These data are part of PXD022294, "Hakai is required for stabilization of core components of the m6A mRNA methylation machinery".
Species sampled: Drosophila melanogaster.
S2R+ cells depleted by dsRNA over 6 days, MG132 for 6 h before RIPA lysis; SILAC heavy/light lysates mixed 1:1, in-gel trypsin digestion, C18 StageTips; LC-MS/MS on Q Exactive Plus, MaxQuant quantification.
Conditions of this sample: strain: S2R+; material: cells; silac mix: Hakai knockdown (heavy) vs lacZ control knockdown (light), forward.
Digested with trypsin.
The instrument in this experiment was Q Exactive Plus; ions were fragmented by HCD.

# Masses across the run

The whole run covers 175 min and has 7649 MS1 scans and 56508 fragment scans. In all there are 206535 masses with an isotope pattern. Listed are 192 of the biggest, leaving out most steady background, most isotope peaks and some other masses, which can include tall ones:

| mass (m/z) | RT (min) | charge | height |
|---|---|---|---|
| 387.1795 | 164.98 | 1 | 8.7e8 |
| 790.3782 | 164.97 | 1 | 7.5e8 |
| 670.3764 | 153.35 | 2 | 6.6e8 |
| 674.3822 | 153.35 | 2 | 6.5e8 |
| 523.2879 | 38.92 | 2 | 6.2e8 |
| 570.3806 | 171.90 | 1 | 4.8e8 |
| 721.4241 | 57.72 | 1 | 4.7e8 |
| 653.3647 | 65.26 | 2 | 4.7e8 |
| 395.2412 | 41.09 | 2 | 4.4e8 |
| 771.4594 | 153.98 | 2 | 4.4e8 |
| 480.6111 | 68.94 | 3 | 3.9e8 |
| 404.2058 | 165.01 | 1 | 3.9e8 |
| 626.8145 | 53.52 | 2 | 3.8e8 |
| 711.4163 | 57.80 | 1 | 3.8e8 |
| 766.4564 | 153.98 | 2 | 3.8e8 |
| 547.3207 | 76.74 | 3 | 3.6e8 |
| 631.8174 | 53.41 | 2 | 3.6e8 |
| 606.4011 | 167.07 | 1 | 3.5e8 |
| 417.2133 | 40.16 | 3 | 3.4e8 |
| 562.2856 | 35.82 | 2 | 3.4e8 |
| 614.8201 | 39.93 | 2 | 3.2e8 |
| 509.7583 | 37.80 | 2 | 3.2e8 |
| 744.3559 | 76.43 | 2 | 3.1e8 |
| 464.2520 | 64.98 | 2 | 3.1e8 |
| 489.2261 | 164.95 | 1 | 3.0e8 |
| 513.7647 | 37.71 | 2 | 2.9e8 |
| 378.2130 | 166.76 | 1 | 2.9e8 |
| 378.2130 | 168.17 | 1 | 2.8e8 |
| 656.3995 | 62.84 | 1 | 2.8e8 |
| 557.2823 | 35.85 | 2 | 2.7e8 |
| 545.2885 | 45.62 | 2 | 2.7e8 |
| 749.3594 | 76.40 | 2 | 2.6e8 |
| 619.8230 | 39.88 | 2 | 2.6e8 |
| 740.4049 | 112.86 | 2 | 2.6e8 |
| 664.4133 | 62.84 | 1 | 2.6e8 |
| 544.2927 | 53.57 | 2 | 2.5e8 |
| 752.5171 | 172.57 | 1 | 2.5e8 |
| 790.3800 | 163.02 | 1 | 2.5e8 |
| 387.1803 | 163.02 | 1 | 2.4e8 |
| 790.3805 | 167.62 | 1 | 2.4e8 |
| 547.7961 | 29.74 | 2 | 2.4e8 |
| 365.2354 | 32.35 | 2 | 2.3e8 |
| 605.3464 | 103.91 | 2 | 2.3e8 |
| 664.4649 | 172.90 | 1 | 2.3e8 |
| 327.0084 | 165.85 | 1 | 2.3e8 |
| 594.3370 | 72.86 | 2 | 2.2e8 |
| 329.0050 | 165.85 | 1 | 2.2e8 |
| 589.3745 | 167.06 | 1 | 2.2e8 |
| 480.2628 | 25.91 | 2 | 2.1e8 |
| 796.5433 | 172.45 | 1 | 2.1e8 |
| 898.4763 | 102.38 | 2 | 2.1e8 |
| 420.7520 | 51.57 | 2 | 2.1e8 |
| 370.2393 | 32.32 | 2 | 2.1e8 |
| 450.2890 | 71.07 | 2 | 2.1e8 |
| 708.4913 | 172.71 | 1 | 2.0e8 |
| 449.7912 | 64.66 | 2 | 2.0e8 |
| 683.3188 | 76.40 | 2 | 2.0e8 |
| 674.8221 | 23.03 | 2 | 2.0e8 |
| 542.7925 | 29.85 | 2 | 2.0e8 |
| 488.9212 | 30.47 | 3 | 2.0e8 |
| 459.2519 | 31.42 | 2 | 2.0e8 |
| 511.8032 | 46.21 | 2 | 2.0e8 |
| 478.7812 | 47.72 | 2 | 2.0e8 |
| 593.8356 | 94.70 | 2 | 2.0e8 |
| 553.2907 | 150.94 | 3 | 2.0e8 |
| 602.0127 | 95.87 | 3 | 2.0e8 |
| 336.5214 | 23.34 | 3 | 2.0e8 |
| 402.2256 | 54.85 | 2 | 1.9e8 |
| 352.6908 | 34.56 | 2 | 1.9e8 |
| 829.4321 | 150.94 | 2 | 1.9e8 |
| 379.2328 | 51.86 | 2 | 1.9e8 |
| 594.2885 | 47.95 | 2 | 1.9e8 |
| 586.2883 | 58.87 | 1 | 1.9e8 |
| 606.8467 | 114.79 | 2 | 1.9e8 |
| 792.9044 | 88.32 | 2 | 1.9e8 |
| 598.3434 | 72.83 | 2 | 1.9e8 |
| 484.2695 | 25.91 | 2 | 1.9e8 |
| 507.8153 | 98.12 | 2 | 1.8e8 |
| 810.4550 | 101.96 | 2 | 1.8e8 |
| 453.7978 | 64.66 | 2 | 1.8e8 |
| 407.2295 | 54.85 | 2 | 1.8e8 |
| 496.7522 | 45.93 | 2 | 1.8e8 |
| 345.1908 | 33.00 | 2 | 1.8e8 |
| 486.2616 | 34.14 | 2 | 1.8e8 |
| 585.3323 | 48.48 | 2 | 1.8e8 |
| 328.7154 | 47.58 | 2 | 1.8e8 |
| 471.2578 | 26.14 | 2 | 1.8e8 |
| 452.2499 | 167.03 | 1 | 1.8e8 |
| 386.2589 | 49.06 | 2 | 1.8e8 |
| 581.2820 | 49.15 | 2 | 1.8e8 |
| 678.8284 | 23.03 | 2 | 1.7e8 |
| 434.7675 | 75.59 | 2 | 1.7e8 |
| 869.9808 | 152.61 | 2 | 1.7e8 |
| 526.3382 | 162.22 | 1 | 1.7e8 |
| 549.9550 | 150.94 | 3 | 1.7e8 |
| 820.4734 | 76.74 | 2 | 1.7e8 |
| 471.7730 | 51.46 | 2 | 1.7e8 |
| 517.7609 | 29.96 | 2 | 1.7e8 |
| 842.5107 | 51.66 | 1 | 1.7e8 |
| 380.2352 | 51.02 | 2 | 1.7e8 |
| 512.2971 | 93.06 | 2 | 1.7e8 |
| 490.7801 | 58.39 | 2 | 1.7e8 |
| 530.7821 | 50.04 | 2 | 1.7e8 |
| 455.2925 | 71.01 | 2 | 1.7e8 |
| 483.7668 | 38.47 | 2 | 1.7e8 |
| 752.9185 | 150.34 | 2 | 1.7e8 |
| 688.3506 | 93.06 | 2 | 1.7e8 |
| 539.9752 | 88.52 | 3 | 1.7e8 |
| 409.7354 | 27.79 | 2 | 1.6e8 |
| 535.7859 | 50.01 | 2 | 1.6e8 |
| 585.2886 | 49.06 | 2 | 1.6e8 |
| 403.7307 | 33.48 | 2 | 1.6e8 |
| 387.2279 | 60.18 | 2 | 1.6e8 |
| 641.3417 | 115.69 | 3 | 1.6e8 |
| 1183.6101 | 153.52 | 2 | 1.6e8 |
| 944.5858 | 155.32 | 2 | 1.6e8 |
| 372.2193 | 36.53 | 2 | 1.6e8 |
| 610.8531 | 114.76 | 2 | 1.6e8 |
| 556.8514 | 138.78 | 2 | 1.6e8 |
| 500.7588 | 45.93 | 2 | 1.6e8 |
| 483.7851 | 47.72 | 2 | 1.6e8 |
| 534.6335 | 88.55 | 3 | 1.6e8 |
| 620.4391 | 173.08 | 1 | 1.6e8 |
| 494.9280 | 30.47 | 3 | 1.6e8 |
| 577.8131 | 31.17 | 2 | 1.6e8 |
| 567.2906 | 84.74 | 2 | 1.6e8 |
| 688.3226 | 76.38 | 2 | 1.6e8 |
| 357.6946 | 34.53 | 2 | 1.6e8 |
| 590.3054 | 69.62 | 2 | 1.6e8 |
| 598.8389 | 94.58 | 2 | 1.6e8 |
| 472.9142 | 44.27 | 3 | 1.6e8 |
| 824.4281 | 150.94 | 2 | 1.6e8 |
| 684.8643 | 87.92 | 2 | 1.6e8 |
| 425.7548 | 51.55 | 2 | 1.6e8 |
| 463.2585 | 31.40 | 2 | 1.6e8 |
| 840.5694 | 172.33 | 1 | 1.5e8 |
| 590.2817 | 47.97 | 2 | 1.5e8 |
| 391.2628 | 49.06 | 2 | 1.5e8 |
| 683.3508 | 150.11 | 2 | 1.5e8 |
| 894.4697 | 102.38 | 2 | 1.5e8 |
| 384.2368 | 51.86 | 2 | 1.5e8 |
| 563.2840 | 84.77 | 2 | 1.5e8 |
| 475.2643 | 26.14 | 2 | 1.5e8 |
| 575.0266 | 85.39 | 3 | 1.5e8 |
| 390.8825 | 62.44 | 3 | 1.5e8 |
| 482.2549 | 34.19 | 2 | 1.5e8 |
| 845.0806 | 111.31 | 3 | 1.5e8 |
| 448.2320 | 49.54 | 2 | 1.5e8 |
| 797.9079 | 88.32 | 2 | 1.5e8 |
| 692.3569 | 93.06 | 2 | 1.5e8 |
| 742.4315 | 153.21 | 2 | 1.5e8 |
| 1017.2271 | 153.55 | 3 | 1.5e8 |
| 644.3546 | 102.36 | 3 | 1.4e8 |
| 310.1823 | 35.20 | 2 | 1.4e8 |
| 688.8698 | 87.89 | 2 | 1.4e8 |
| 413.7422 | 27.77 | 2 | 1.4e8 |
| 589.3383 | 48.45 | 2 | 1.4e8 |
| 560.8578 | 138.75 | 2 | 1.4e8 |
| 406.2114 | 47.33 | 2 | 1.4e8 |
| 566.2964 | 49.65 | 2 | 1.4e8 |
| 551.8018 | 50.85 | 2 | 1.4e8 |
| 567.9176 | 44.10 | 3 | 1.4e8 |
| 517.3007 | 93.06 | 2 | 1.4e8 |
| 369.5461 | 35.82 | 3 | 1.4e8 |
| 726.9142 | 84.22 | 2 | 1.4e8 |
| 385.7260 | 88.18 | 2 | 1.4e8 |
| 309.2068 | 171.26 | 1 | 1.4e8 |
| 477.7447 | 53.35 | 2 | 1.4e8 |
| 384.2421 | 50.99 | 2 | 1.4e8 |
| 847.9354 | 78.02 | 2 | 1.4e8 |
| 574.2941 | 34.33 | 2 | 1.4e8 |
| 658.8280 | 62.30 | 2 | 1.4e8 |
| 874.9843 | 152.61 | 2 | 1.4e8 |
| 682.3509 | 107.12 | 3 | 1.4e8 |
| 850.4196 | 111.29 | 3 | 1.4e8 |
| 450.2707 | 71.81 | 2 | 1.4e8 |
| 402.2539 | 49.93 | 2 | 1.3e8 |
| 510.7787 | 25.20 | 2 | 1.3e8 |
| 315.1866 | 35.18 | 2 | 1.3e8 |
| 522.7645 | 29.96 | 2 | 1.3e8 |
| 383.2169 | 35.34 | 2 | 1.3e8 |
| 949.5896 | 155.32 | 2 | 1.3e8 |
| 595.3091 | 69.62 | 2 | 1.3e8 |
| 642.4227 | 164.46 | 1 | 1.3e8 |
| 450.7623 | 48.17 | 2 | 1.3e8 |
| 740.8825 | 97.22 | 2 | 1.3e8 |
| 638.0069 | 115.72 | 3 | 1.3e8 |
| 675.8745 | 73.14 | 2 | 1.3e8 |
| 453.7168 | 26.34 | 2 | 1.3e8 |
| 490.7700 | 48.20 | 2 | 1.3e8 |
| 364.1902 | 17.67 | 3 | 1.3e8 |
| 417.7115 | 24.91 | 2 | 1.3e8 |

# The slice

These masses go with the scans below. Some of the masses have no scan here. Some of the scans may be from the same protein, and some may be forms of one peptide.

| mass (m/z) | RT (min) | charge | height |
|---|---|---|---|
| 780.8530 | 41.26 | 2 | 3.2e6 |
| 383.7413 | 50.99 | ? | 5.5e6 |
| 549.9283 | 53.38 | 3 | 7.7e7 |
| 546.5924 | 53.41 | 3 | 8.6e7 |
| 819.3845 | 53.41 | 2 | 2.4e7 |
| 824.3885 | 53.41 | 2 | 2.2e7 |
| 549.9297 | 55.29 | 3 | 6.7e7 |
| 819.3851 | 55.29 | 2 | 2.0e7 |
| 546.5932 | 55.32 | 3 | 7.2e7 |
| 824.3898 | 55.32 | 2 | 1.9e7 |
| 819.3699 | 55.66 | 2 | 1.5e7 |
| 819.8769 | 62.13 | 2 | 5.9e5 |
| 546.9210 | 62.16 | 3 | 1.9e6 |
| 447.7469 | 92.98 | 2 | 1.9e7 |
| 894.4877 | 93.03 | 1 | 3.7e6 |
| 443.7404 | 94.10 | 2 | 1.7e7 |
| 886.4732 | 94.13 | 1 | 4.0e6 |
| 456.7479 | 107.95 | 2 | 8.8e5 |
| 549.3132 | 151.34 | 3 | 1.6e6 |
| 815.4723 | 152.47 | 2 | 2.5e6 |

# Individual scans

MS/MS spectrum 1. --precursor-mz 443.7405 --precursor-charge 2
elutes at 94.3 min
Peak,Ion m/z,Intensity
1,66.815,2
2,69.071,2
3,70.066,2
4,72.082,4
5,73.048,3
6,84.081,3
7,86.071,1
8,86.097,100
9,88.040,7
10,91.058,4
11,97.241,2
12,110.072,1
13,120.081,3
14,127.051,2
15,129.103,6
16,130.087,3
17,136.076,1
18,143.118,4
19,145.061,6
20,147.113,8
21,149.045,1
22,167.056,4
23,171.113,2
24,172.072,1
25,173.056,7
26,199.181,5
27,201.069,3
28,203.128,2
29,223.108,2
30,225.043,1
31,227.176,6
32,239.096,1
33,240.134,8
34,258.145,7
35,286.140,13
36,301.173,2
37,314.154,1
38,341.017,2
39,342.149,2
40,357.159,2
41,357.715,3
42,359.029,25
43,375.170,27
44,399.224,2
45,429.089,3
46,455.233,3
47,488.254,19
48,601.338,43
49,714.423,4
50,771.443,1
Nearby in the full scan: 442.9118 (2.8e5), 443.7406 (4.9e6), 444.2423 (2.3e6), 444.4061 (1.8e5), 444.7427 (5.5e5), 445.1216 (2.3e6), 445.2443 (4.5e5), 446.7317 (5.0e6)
Peptide candidates:
1. DGILLC[Nethylmaleimide]K: very high
Assignments: 147.11 [y1]; 375.17 [y2]; 488.25 [y3]; 601.34 [y4]; 301.17 [y4^2]; 714.42 [y5]; 357.72 [y5^2]; 771.44 [y6]; 173.06 [b2]; 286.14 [b3]; 399.22 [b4]; 129.10 [y1-18]; 130.09 [y1-17]; 357.16 [y2-18]; 88.04 [a1]; 145.06 [a2]; 258.15 [a3]; 143.12 [internal GI-28]; 171.11 [internal GI]; 199.18 [internal IL-28]; 227.18 [internal IL]; 314.15 [internal LC[Nethylmaleimide]-28]; 342.15 [internal LC[Nethylmaleimide]]; 455.23 [internal LLC[Nethylmaleimide]]; 84.08 [immonium K-17]; 86.10 [immonium L/I]

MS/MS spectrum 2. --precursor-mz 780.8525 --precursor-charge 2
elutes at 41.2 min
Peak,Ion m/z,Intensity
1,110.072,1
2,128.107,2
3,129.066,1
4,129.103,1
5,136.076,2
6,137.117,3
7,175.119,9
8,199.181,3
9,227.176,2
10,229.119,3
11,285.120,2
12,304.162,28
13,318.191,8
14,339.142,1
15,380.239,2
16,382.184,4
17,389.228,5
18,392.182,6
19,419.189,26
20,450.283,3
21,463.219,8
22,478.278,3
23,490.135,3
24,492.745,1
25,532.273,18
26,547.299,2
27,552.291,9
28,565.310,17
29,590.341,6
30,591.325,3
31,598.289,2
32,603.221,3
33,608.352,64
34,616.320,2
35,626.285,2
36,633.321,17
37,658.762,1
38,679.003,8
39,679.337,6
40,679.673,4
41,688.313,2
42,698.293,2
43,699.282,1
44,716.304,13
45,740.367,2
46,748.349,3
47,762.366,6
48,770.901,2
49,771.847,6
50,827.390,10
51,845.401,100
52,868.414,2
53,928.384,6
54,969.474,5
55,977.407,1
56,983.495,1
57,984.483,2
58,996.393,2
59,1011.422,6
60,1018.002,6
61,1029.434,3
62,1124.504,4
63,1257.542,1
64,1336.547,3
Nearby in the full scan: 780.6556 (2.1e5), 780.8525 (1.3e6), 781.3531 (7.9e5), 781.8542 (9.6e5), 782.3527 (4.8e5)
Peptide candidates:
1. IINHSC[Trioxidation]PDTIDER: high
Assignments: 175.12 [y1]; 304.16 [y2]; 419.19 [y3]; 532.27 [y4]; 633.32 [y5]; 748.35 [y6]; 845.40 [y7]; 996.39 [y8]; 227.18 [b2]; 478.28 [b4]; 565.31 [b5]; 716.30 [b6]; 928.38 [b8]; 1029.43 [b9]; 1257.54 [b11]; 827.39 [y7-18]; 658.76 [y11-18^2]; 547.30 [b5-18]; 698.29 [b6-18]; 699.28 [b6-17]; 1011.42 [b9-18]; 1124.50 [b10-18]; 199.18 [a2]; 450.28 [a4]; 688.31 [a6]; 771.85 [p-18^2]; 229.12 [internal ID]; 339.14 [internal NHS]; 490.14 [internal NHSC[Trioxidation]]; 110.07 [immonium H]

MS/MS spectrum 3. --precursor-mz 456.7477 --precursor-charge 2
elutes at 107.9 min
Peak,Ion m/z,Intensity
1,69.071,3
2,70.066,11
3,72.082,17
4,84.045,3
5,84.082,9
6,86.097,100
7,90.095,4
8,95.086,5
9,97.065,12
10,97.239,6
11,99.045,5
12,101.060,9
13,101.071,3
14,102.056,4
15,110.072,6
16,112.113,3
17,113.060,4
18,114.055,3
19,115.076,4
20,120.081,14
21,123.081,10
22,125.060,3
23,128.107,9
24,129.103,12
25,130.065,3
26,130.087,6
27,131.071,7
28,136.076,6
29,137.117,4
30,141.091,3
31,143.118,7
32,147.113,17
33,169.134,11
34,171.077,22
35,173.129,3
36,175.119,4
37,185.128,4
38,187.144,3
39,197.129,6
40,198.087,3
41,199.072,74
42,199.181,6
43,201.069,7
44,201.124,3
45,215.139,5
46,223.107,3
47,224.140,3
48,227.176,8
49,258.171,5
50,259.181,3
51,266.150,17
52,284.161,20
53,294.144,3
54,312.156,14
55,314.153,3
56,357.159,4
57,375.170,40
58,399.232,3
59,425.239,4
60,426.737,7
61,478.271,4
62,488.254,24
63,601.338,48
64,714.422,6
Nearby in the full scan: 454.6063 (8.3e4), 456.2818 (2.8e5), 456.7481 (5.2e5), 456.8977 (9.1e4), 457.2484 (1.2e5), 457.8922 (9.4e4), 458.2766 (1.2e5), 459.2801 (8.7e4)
Compared with scan 1, the neutral mass is about 26.01 Da heavier. Recurring here: that scan's y1, y2, y3, y4 and y5. Moved by the same mass: scan 1's b2 to 199.07, b3 to 312.16, b4 to 425.24.
Peptide candidates:
1. [Delta:H(2)C(2)]-DGILLC[Nethylmaleimide]K: moderate
Assignments: 147.11 [y1]; 375.17 [y2]; 488.25 [y3]; 601.34 [y4]; 714.42 [y5]; 199.07 [b2]; 312.16 [b3]; 425.24 [b4]; 129.10 [y1-18]; 130.09 [y1-17]; 357.16 [y2-18]; 294.14 [b3-18]; 114.06 [a1]; 171.08 [a2]; 284.16 [a3]; 199.18 [internal IL-28]; 227.18 [internal IL]; 84.08 [immonium K-17]; 86.10 [immonium L/I]

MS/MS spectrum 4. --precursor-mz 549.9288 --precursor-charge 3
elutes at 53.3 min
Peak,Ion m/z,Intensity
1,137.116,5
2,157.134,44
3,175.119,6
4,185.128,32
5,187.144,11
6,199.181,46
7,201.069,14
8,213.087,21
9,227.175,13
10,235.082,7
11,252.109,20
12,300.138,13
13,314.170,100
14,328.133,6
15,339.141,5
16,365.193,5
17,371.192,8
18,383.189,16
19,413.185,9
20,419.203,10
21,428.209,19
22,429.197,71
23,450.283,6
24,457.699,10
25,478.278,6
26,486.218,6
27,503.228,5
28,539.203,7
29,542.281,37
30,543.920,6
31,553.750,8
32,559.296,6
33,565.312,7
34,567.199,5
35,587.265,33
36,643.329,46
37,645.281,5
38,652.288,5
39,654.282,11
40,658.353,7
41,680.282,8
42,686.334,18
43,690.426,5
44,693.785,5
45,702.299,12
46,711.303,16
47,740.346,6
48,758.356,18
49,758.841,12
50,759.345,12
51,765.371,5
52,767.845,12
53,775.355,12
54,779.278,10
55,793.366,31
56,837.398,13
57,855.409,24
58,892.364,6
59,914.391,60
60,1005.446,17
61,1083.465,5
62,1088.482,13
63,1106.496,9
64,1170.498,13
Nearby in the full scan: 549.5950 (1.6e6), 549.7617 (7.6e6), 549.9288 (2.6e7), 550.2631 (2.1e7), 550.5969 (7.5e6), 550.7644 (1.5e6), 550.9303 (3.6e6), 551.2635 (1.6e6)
Relative to scan 2, this peptide measures about 87.07 Da heavier. Shared peaks include that scan's b2, b4 and b5. Shifted by that mass: that scan's y8 to 1083.47.
Peptide candidates:
1. IINHSC[Nethylmaleimide]PDTIDER[Label:13C(6)15N(4)]: very high
Assignments: 185.13 [y1]; 314.17 [y2]; 429.20 [y3]; 542.28 [y4]; 643.33 [y5]; 758.36 [y6]; 855.41 [y7]; 428.21 [y7^2]; 1083.47 [y8]; 1170.50 [y9]; 654.28 [y10^2]; 711.30 [y11^2]; 767.85 [y12^2]; 227.18 [b2]; 478.28 [b4]; 565.31 [b5]; 793.37 [b6]; 1005.45 [b8]; 503.23 [b8^2]; 1106.50 [b9]; 553.75 [b9^2]; 740.35 [y6-18]; 837.40 [y7-18]; 419.20 [y7-18^2]; 645.28 [y10-18^2]; 702.30 [y11-18^2]; 758.84 [y12-18^2]; 775.36 [b6-18]; 1088.48 [b9-18]; 199.18 [a2]; 450.28 [a4]; 765.37 [a6]; 543.92 [p-18^3]; 213.09 [internal PD]; 252.11 [internal NH]; 339.14 [internal NHS]; 365.19 [internal INH]; 567.20 [internal NHSC[Nethylmaleimide]]; 759.35 [y12-18^2 13C]

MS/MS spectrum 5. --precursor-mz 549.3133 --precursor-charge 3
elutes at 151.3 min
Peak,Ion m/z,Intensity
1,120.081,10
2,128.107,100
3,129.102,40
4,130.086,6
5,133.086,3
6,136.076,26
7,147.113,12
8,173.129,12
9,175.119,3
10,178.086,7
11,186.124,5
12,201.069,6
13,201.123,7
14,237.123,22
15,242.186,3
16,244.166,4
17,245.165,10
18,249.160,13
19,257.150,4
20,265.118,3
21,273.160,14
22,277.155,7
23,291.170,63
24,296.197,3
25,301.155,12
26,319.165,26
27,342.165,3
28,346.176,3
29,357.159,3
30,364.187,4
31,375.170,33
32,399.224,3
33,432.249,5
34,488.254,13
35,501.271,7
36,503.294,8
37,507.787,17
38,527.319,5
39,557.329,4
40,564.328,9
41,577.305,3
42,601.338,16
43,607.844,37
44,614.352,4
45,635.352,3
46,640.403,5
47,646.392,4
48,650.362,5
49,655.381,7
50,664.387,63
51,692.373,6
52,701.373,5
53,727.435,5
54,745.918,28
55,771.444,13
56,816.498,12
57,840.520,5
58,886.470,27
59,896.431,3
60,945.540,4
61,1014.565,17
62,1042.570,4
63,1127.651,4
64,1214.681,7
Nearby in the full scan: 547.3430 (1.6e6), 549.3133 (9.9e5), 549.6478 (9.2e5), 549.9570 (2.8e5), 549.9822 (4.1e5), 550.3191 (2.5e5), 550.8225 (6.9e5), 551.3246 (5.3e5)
Relative to scan 1, the neutral mass is about 759.45 Da heavier. Recurring here: that scan's y1, y2, y3, y4 and y6.
Peptide candidates:
1. [Acetyl]-LYLSIKDGILLC[Nethylmaleimide]K: moderate
Assignments: 147.11 [y1]; 375.17 [y2]; 488.25 [y3]; 601.34 [y4]; 771.44 [y6]; 886.47 [y7]; 1014.57 [y8]; 507.79 [y8^2]; 1127.65 [y9]; 564.33 [y9^2]; 1214.68 [y10]; 607.84 [y10^2]; 664.39 [y11^2]; 745.92 [y12^2]; 319.17 [b2]; 432.25 [b3]; 129.10 [y1-18]; 130.09 [y1-17]; 357.16 [y2-18]; 655.38 [y11-18^2]; 301.16 [b2-18]; 501.27 [b4-18]; 614.35 [b5-18]; 128.11 [a1]; 291.17 [a2]; 173.13 [internal LS-28]; 201.12 [internal LS]; 242.19 [internal IK]; 249.16 [internal YL-28]; 277.16 [internal YL]; 346.18 [internal YLS-18]; 364.19 [internal YLS]; 399.22 [internal DGIL]; 136.08 [immonium Y]

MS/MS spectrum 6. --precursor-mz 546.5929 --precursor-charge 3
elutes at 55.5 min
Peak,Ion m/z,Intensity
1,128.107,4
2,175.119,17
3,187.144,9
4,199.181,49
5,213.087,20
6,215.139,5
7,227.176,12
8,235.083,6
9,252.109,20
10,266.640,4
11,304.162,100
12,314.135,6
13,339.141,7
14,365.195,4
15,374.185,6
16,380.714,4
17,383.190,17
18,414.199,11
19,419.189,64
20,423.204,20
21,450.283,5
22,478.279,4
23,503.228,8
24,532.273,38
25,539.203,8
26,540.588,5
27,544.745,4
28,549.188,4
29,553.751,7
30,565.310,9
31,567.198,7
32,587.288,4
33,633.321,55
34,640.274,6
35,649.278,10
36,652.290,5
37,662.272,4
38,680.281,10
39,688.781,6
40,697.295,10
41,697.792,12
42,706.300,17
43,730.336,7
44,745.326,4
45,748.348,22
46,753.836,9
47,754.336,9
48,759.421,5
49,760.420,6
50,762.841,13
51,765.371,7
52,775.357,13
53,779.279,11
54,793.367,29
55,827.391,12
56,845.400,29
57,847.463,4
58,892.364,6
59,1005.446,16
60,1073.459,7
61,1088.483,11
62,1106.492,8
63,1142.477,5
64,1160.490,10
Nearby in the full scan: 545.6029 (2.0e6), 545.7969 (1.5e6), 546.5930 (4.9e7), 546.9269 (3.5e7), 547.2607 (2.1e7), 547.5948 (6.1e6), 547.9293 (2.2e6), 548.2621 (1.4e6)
Against scan 4, this peptide measures about 10.01 Da lighter. Shared peaks include that scan's b2, b4, b5, b6, b8, b8^2, b9 and b9^2. Moved by the same mass: scan 4's y1 to 175.12, y2 to 304.16, y3 to 419.19, y4 to 532.27, y5 to 633.32.
Peptide candidates:
1. IINHSC[Nethylmaleimide]PDTIDER: very high
Assignments: 175.12 [y1]; 304.16 [y2]; 419.19 [y3]; 532.27 [y4]; 266.64 [y4^2]; 633.32 [y5]; 748.35 [y6]; 845.40 [y7]; 423.20 [y7^2]; 1073.46 [y8]; 1160.49 [y9]; 649.28 [y10^2]; 706.30 [y11^2]; 762.84 [y12^2]; 227.18 [b2]; 478.28 [b4]; 565.31 [b5]; 793.37 [b6]; 1005.45 [b8]; 503.23 [b8^2]; 1106.49 [b9]; 553.75 [b9^2]; 730.34 [y6-18]; 827.39 [y7-18]; 414.20 [y7-18^2]; 1142.48 [y9-18]; 640.27 [y10-18^2]; 697.30 [y11-18^2]; 697.79 [y11-17^2]; 753.84 [y12-18^2]; 754.34 [y12-17^2]; 775.36 [b6-18]; 1088.48 [b9-18]; 544.75 [b9-18^2]; 199.18 [a2]; 450.28 [a4]; 765.37 [a6]; 540.59 [p-18^3]; 187.14 [internal TI-28]; 213.09 [internal PD]; 215.14 [internal TI]; 252.11 [internal NH]; 314.14 [internal PDT]; 339.14 [internal NHS]; 365.20 [internal INH]; 567.20 [internal NHSC[Nethylmaleimide]]

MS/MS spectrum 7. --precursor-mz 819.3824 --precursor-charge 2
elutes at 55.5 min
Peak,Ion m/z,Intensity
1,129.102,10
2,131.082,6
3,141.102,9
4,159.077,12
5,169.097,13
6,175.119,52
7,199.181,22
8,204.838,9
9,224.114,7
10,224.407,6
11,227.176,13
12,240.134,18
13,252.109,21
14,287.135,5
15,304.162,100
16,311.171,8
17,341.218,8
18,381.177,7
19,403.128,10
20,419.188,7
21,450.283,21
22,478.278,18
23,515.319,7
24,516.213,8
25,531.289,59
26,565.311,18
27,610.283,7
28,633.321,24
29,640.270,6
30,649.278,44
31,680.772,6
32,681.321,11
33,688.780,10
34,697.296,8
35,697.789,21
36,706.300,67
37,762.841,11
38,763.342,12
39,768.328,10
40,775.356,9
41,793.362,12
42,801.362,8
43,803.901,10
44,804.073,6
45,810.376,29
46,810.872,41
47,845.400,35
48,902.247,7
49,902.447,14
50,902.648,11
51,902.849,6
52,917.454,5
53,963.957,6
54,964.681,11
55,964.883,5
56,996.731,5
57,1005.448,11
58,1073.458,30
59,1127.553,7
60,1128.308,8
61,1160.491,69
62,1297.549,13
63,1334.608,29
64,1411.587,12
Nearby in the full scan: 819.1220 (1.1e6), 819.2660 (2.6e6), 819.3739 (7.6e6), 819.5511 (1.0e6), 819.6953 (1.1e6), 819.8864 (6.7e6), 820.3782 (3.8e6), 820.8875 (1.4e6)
The same neutral mass as scan 6, at another charge and at about the same time. Shared peaks include scan 6's y3, y5, y7, y8, y9, y10^2, y11^2 and y12^2.
Peptide candidates:
1. IINHSC[Nethylmaleimide]PDTIDER: very high
Assignments: 175.12 [y1]; 304.16 [y2]; 419.19 [y3]; 633.32 [y5]; 845.40 [y7]; 1073.46 [y8]; 1160.49 [y9]; 1297.55 [y10]; 649.28 [y10^2]; 1411.59 [y11]; 706.30 [y11^2]; 762.84 [y12^2]; 227.18 [b2]; 341.22 [b3]; 478.28 [b4]; 565.31 [b5]; 793.36 [b6]; 1005.45 [b8]; 1334.61 [b11]; 287.14 [y2-17]; 640.27 [y10-18^2]; 697.30 [y11-18^2]; 697.79 [y11-17^2]; 775.36 [b6-18]; 199.18 [a2]; 450.28 [a4]; 810.38 [p-18^2]; 810.87 [p-17^2]; 224.11 [internal NH-28]; 252.11 [internal NH]; 763.34 [y12^2 13C]

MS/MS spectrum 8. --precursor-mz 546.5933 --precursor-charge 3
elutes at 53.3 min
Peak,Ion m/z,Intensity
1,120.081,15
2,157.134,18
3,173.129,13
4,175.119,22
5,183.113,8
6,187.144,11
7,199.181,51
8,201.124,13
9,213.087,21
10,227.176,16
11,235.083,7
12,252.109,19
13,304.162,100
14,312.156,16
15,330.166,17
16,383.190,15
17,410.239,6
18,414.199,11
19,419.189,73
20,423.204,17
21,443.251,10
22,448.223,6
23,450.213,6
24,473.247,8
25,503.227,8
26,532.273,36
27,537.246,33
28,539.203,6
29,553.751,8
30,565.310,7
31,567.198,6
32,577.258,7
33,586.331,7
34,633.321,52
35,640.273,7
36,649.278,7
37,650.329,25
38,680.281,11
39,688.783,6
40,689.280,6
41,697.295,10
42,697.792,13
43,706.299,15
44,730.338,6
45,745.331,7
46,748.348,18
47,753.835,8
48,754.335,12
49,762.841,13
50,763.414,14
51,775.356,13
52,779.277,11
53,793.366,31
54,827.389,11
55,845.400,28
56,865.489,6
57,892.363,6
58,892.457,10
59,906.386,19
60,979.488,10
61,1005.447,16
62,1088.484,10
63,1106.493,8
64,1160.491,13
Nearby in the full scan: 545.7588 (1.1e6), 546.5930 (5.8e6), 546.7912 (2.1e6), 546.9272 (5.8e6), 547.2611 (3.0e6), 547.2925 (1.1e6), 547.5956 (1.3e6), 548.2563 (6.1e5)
The same precursor as scan 6, but 2 min earlier. Recurring here: that scan's y5, y6, y7, y7^2, y9, y10^2, y11^2 and y12^2.
Peptide candidates:
1. IINHSC[Nethylmaleimide]PDTIDER: very high
Assignments: 175.12 [y1]; 304.16 [y2]; 419.19 [y3]; 532.27 [y4]; 633.32 [y5]; 748.35 [y6]; 845.40 [y7]; 423.20 [y7^2]; 1160.49 [y9]; 649.28 [y10^2]; 706.30 [y11^2]; 762.84 [y12^2]; 227.18 [b2]; 565.31 [b5]; 793.37 [b6]; 1005.45 [b8]; 503.23 [b8^2]; 1106.49 [b9]; 553.75 [b9^2]; 730.34 [y6-18]; 827.39 [y7-18]; 414.20 [y7-18^2]; 640.27 [y10-18^2]; 697.30 [y11-18^2]; 697.79 [y11-17^2]; 753.84 [y12-18^2]; 754.34 [y12-17^2]; 775.36 [b6-18]; 1088.48 [b9-18]; 199.18 [a2]; 213.09 [internal PD]; 252.11 [internal NH]; 567.20 [internal NHSC[Nethylmaleimide]]
Probable second peptide in the scan: LSELLSQM[Oxidation]R, charge 2, m/z 546.79; its peaks: 201.12 [b2]; 330.17 [b3]; 443.25 [b4]; 450.21 [y3]; 537.25 [y4]; 650.33 [y5]; 763.41 [y6]; 892.46 [y7]; 979.49 [y8]

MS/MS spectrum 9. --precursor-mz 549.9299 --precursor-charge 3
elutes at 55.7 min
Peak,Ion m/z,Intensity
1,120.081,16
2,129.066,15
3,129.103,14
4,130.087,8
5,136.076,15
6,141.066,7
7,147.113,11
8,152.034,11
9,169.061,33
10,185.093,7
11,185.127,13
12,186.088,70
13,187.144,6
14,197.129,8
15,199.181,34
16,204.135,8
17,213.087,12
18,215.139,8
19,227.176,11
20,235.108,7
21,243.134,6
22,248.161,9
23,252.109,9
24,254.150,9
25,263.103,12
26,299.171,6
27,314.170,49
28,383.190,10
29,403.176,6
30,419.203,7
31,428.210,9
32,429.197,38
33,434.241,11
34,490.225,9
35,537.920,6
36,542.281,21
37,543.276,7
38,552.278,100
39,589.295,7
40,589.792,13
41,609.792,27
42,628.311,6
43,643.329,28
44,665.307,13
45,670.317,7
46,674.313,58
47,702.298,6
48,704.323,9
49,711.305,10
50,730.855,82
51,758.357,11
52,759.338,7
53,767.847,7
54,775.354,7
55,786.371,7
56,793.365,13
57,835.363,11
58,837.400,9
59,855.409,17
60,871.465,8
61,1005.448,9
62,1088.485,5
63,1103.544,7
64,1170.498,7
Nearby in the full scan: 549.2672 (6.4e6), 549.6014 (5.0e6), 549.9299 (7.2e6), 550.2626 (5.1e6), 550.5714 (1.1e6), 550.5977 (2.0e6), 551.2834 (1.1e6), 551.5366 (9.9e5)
The same precursor as scan 4, but 2 min later. Recurring here: scan 4's y4, y5, y6, y7, y7^2, y9, y11^2 and y12^2.
Peptide candidates:
1. IINHSC[Nethylmaleimide]PDTIDER[Label:13C(6)15N(4)]: very high
Assignments: 185.13 [y1]; 314.17 [y2]; 429.20 [y3]; 542.28 [y4]; 643.33 [y5]; 758.36 [y6]; 855.41 [y7]; 428.21 [y7^2]; 1170.50 [y9]; 711.31 [y11^2]; 767.85 [y12^2]; 227.18 [b2]; 793.37 [b6]; 1005.45 [b8]; 837.40 [y7-18]; 419.20 [y7-18^2]; 702.30 [y11-18^2]; 759.34 [y12-17^2]; 775.35 [b6-18]; 1088.49 [b9-18]; 199.18 [a2]

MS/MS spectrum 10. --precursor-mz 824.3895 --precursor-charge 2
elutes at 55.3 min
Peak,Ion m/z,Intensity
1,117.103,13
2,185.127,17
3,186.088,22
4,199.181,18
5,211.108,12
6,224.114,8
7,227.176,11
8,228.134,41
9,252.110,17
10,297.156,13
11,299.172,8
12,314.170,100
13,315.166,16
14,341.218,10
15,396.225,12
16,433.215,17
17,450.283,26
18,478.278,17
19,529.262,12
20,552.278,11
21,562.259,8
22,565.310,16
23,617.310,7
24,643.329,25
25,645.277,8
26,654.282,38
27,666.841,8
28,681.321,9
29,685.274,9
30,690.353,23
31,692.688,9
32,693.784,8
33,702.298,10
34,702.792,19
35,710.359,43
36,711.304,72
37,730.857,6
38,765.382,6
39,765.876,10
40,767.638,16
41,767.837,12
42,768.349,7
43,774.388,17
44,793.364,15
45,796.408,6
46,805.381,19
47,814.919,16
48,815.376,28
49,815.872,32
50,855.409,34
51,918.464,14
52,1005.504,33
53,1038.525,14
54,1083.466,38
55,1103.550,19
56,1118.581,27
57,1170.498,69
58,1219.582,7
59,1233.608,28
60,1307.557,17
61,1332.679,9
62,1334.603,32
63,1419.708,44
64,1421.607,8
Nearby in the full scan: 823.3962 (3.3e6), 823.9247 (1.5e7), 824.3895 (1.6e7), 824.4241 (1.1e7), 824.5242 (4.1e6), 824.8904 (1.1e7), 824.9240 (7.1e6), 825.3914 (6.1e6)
Same neutral mass as scan 4, in a different charge state, but 2 min later. The peaks in common include scan 4's y1, y2, y5, y7, y8, y9, y10^2 and y11^2.
Peptide candidates:
1. IINHSC[Nethylmaleimide]PDTIDER[Label:13C(6)15N(4)]: very high
Assignments: 185.13 [y1]; 314.17 [y2]; 643.33 [y5]; 855.41 [y7]; 1083.47 [y8]; 1170.50 [y9]; 1307.56 [y10]; 654.28 [y10^2]; 1421.61 [y11]; 711.30 [y11^2]; 227.18 [b2]; 341.22 [b3]; 478.28 [b4]; 565.31 [b5]; 793.36 [b6]; 1219.58 [b10]; 1334.60 [b11]; 645.28 [y10-18^2]; 702.30 [y11-18^2]; 702.79 [y11-17^2]; 199.18 [a2]; 450.28 [a4]; 815.38 [p-18^2]; 815.87 [p-17^2]; 224.11 [internal NH-28]; 228.13 [internal IN]; 252.11 [internal NH]

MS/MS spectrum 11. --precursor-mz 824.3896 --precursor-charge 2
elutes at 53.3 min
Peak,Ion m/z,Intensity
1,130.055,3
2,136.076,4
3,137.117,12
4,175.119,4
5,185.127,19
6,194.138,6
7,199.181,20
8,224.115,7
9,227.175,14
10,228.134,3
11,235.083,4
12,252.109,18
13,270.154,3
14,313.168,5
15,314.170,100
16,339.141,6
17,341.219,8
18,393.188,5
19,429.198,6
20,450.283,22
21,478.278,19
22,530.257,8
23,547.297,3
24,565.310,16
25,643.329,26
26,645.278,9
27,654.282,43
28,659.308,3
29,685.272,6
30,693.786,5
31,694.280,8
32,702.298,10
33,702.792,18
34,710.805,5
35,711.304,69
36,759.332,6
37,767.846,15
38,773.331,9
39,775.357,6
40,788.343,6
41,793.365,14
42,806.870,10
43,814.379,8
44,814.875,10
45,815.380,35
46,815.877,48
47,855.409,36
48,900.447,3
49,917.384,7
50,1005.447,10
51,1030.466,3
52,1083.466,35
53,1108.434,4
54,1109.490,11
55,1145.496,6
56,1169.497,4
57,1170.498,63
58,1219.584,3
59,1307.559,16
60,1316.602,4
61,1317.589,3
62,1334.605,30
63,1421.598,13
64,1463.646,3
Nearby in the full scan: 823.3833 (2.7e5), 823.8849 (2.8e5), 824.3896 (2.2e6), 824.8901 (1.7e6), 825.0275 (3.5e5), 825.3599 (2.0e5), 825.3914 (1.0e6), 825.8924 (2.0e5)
Same neutral mass as scan 4, at another charge and at about the same time. Shared peaks include scan 4's y3, y5, y7, y8, y9, y10^2, y11^2 and y12^2.
Peptide candidates:
1. IINHSC[Nethylmaleimide]PDTIDER[Label:13C(6)15N(4)]: very high
Assignments: 185.13 [y1]; 314.17 [y2]; 429.20 [y3]; 643.33 [y5]; 855.41 [y7]; 1083.47 [y8]; 1170.50 [y9]; 1307.56 [y10]; 654.28 [y10^2]; 1421.60 [y11]; 711.30 [y11^2]; 767.85 [y12^2]; 227.18 [b2]; 341.22 [b3]; 478.28 [b4]; 565.31 [b5]; 793.37 [b6]; 1005.45 [b8]; 1219.58 [b10]; 1334.61 [b11]; 1463.65 [b12]; 645.28 [y10-18^2]; 702.30 [y11-18^2]; 702.79 [y11-17^2]; 759.33 [y12-17^2]; 547.30 [b5-18]; 775.36 [b6-18]; 1316.60 [b11-18]; 1317.59 [b11-17]; 199.18 [a2]; 450.28 [a4]; 815.38 [p-18^2]; 815.88 [p-17^2]; 224.12 [internal NH-28]; 228.13 [internal IN]; 252.11 [internal NH]; 339.14 [internal NHS]

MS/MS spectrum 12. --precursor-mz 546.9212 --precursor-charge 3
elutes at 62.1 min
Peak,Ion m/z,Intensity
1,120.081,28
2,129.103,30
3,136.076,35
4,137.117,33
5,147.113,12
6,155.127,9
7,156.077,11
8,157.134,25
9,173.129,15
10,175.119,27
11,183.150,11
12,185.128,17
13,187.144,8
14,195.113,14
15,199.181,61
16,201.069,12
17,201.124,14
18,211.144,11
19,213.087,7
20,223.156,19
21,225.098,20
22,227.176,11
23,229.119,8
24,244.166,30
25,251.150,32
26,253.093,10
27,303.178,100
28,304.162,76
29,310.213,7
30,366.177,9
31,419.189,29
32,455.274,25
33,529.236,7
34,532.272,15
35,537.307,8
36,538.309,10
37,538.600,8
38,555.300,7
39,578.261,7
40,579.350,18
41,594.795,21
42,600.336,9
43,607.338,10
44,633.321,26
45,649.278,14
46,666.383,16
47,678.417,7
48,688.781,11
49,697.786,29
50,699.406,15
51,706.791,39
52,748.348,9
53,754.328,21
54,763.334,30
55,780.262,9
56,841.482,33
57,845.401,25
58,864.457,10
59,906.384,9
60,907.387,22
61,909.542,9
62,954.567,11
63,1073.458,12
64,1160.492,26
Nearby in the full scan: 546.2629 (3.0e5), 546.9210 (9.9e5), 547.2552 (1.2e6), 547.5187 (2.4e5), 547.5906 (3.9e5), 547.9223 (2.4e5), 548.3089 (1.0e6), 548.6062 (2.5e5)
Against scan 8, this peptide measures about 0.98 Da heavier. The peaks in common include scan 8's y2, y3, y4, y5, y6, y7, y9 and y10^2. Moved by the same mass, divided by the ion's charge: that scan's y11^2 to 706.79, y12^2 to 763.33.
Peptide candidates:
1. IIN[Deamidated]HSC[Nethylmaleimide]PDTIDER: very high
Assignments: 175.12 [y1]; 304.16 [y2]; 419.19 [y3]; 532.27 [y4]; 633.32 [y5]; 748.35 [y6]; 845.40 [y7]; 1073.46 [y8]; 1160.49 [y9]; 649.28 [y10^2]; 706.79 [y11^2]; 763.33 [y12^2]; 227.18 [b2]; 697.79 [y11-18^2]; 754.33 [y12-18^2]; 199.18 [a2]; 366.18 [internal IN[Deamidated]H]

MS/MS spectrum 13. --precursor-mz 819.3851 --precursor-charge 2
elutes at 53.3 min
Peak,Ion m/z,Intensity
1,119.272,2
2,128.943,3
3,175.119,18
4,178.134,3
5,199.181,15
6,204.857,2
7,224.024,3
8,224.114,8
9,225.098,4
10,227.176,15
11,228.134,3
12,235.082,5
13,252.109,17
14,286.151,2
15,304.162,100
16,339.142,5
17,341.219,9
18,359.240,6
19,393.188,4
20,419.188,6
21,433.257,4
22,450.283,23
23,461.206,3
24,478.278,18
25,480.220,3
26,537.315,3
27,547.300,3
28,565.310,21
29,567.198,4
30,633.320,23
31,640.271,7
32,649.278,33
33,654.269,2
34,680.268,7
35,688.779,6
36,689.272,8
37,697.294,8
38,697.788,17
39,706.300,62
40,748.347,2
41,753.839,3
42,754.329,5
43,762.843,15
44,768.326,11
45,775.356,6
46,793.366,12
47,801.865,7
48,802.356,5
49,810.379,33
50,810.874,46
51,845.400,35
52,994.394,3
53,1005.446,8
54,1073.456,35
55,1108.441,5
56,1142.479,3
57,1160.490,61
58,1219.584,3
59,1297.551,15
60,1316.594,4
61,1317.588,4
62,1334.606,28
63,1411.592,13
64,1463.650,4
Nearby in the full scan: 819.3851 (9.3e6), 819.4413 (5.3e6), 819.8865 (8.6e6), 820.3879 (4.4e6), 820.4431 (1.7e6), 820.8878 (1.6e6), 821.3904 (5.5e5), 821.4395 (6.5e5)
Same neutral mass as scan 6, at another charge, but 2 min earlier. Shared peaks include that scan's y5, y6, y7, y8, y9, y10^2, y11^2 and y12^2.
Peptide candidates:
1. IINHSC[Nethylmaleimide]PDTIDER: very high
Assignments: 175.12 [y1]; 304.16 [y2]; 419.19 [y3]; 633.32 [y5]; 748.35 [y6]; 845.40 [y7]; 1073.46 [y8]; 1160.49 [y9]; 1297.55 [y10]; 649.28 [y10^2]; 1411.59 [y11]; 706.30 [y11^2]; 762.84 [y12^2]; 227.18 [b2]; 341.22 [b3]; 478.28 [b4]; 565.31 [b5]; 793.37 [b6]; 1005.45 [b8]; 1219.58 [b10]; 1334.61 [b11]; 1463.65 [b12]; 286.15 [y2-18]; 1142.48 [y9-18]; 640.27 [y10-18^2]; 697.29 [y11-18^2]; 697.79 [y11-17^2]; 753.84 [y12-18^2]; 754.33 [y12-17^2]; 547.30 [b5-18]; 775.36 [b6-18]; 1316.59 [b11-18]; 1317.59 [b11-17]; 199.18 [a2]; 450.28 [a4]; 537.32 [a5]; 810.38 [p-18^2]; 810.87 [p-17^2]; 224.11 [internal NH-28]; 225.10 [internal HS]; 228.13 [internal IN]; 252.11 [internal NH]; 339.14 [internal NHS]; 567.20 [internal NHSC[Nethylmaleimide]]

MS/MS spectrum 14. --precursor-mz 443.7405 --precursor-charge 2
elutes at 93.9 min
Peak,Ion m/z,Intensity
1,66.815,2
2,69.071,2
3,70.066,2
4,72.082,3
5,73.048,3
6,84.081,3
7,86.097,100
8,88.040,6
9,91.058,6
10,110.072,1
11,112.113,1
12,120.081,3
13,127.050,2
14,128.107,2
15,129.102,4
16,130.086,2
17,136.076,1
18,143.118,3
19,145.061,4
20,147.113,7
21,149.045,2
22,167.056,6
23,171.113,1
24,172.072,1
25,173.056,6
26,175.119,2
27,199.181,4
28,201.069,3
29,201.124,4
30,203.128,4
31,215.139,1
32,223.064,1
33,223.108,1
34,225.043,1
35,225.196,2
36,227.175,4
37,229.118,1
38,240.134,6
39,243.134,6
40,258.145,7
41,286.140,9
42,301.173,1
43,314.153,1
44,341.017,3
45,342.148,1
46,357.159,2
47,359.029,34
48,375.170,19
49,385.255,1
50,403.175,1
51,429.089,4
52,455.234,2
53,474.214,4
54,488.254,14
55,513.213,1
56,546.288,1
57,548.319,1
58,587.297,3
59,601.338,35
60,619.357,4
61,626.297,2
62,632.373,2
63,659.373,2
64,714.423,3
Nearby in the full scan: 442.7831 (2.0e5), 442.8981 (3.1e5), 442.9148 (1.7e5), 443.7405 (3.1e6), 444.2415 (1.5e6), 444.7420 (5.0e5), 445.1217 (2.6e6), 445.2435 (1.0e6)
The same precursor as scan 1 and at about the same time. The peaks in common include that scan's b2, b3, y1, y2, y3, y4, y4^2 and y5.
Peptide candidates:
1. DGILLC[Nethylmaleimide]K: very high
Assignments: 147.11 [y1]; 375.17 [y2]; 488.25 [y3]; 601.34 [y4]; 301.17 [y4^2]; 714.42 [y5]; 173.06 [b2]; 286.14 [b3]; 129.10 [y1-18]; 130.09 [y1-17]; 357.16 [y2-18]; 88.04 [a1]; 145.06 [a2]; 258.15 [a3]; 143.12 [internal GI-28]; 171.11 [internal GI]; 199.18 [internal IL-28]; 227.18 [internal IL]; 314.15 [internal LC[Nethylmaleimide]-28]; 342.15 [internal LC[Nethylmaleimide]]; 455.23 [internal LLC[Nethylmaleimide]]; 84.08 [immonium K-17]; 86.10 [immonium L/I]

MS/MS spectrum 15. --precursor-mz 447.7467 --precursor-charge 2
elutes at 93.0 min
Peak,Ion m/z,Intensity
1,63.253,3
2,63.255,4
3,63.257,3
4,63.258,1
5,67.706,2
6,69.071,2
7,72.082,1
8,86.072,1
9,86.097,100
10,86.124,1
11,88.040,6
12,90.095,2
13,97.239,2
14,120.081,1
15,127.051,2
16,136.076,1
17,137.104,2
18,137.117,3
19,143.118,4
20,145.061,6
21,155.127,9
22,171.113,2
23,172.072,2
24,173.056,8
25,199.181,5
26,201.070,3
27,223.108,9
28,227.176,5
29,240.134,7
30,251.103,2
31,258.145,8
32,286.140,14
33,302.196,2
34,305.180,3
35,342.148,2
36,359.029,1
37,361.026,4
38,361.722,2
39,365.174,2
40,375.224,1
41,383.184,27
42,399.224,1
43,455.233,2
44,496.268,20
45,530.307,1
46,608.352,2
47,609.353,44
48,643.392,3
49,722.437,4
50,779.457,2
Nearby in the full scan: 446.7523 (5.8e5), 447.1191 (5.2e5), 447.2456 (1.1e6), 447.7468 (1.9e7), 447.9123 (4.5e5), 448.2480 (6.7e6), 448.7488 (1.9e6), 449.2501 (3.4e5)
Against scan 1, the neutral mass is about 8.01 Da heavier. The peaks in common include scan 1's b2, b3 and b4. Moved by the same mass, divided by the ion's charge: that scan's y1 to 155.13, y2 to 383.18, y3 to 496.27, y4 to 609.35, y4^2 to 305.18.
Peptide candidates:
1. DGILLC[Nethylmaleimide]K[Label:13C(6)15N(2)]: very high
Assignments: 155.13 [y1]; 383.18 [y2]; 496.27 [y3]; 609.35 [y4]; 305.18 [y4^2]; 722.44 [y5]; 361.72 [y5^2]; 779.46 [y6]; 173.06 [b2]; 286.14 [b3]; 399.22 [b4]; 137.12 [y1-18]; 365.17 [y2-18]; 88.04 [a1]; 145.06 [a2]; 258.15 [a3]; 143.12 [internal GI-28]; 171.11 [internal GI]; 199.18 [internal IL-28]; 227.18 [internal IL]; 342.15 [internal LC[Nethylmaleimide]]; 455.23 [internal LLC[Nethylmaleimide]]; 86.10 [immonium L/I]

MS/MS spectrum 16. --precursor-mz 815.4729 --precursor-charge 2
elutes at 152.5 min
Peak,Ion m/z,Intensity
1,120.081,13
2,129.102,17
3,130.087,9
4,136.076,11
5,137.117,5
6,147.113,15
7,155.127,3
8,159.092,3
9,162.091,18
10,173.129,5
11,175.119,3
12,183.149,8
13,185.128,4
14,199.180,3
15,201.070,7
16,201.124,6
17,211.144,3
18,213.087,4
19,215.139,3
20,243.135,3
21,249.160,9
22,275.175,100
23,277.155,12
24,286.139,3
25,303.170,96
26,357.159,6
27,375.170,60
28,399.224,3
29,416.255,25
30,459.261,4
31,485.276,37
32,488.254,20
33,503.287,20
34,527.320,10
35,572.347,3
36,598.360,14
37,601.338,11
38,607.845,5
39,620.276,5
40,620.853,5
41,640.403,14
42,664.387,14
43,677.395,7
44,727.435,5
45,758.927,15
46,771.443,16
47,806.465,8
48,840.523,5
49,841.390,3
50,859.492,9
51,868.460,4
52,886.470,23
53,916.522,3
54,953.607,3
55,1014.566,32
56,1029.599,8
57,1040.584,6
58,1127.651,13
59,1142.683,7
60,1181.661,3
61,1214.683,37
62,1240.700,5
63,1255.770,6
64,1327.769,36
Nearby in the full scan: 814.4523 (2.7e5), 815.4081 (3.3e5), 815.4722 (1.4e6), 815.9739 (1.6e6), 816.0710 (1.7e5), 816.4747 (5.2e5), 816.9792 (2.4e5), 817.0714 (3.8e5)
Peptide candidates:
1. [Delta:H(2)C(2)]-LYLSIKDGILLC[Nethylmaleimide]K: low
Assignments: 147.11 [y1]; 375.17 [y2]; 488.25 [y3]; 601.34 [y4]; 771.44 [y6]; 886.47 [y7]; 1014.57 [y8]; 1127.65 [y9]; 1214.68 [y10]; 607.85 [y10^2]; 1327.77 [y11]; 664.39 [y11^2]; 303.17 [b2]; 416.26 [b3]; 503.29 [b4]; 859.49 [b7]; 916.52 [b8]; 1029.60 [b9]; 1142.68 [b10]; 1255.77 [b11]; 129.10 [y1-18]; 130.09 [y1-17]; 357.16 [y2-18]; 868.46 [y7-18]; 485.28 [b4-18]; 598.36 [b5-18]; 727.44 [b6-17]; 275.18 [a2]; 806.47 [p-18^2]; 173.13 [internal LS-28]; 201.12 [internal LS]; 249.16 [internal YL-28]; 277.16 [internal YL]; 286.14 [internal DGI]; 399.22 [internal DGIL]; 136.08 [immonium Y]

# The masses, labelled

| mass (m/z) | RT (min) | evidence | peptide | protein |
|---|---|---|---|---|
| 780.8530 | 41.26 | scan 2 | IINHSC[Trioxidation]PDTIDER | Fim |
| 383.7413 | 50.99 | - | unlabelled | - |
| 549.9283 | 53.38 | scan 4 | IINHSC[Nethylmaleimide]PDTIDER[Label:13C(6)15N(4)] | Fim |
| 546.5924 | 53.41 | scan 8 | IINHSC[Nethylmaleimide]PDTIDER | Fim |
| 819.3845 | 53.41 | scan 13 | IINHSC[Nethylmaleimide]PDTIDER | Fim |
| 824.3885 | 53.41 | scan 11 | IINHSC[Nethylmaleimide]PDTIDER[Label:13C(6)15N(4)] | Fim |
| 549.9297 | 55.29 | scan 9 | IINHSC[Nethylmaleimide]PDTIDER[Label:13C(6)15N(4)] | Fim |
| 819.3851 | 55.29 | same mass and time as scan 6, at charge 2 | IINHSC[Nethylmaleimide]PDTIDER | Fim |
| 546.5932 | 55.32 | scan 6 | IINHSC[Nethylmaleimide]PDTIDER | Fim |
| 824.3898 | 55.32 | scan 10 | IINHSC[Nethylmaleimide]PDTIDER[Label:13C(6)15N(4)] | Fim |
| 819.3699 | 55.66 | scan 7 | IINHSC[Nethylmaleimide]PDTIDER | Fim |
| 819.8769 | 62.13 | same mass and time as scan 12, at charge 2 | IIN[Deamidated]HSC[Nethylmaleimide]PDTIDER | Fim |
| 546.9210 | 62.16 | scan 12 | IIN[Deamidated]HSC[Nethylmaleimide]PDTIDER | Fim |
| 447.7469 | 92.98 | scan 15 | DGILLC[Nethylmaleimide]K[Label:13C(6)15N(2)] | Fim |
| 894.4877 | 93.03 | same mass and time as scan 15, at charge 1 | DGILLC[Nethylmaleimide]K[Label:13C(6)15N(2)] | Fim |
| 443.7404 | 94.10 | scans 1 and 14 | DGILLC[Nethylmaleimide]K | Fim |
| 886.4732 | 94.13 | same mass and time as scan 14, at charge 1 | DGILLC[Nethylmaleimide]K | Fim |
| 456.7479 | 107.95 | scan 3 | [Delta:H(2)C(2)]-DGILLC[Nethylmaleimide]K (uncertain) | Fim, if the peptide is right |
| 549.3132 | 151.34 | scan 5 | [Acetyl]-LYLSIKDGILLC[Nethylmaleimide]K (uncertain) | Fim, if the peptide is right |
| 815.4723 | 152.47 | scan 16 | [Delta:H(2)C(2)]-LYLSIKDGILLC[Nethylmaleimide]K (only a guess) | Fim, if the peptide is right |

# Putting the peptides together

- Scans 1, 2, 4, 6, 7, 8, 9, 10, 11, 12, 13, 14 and 15: 2 peptides of Fimbrin (Fim, O61604). These scans cover residues 164-183 of its 640 residues. Scans 3, 5 and 16 may belong here too.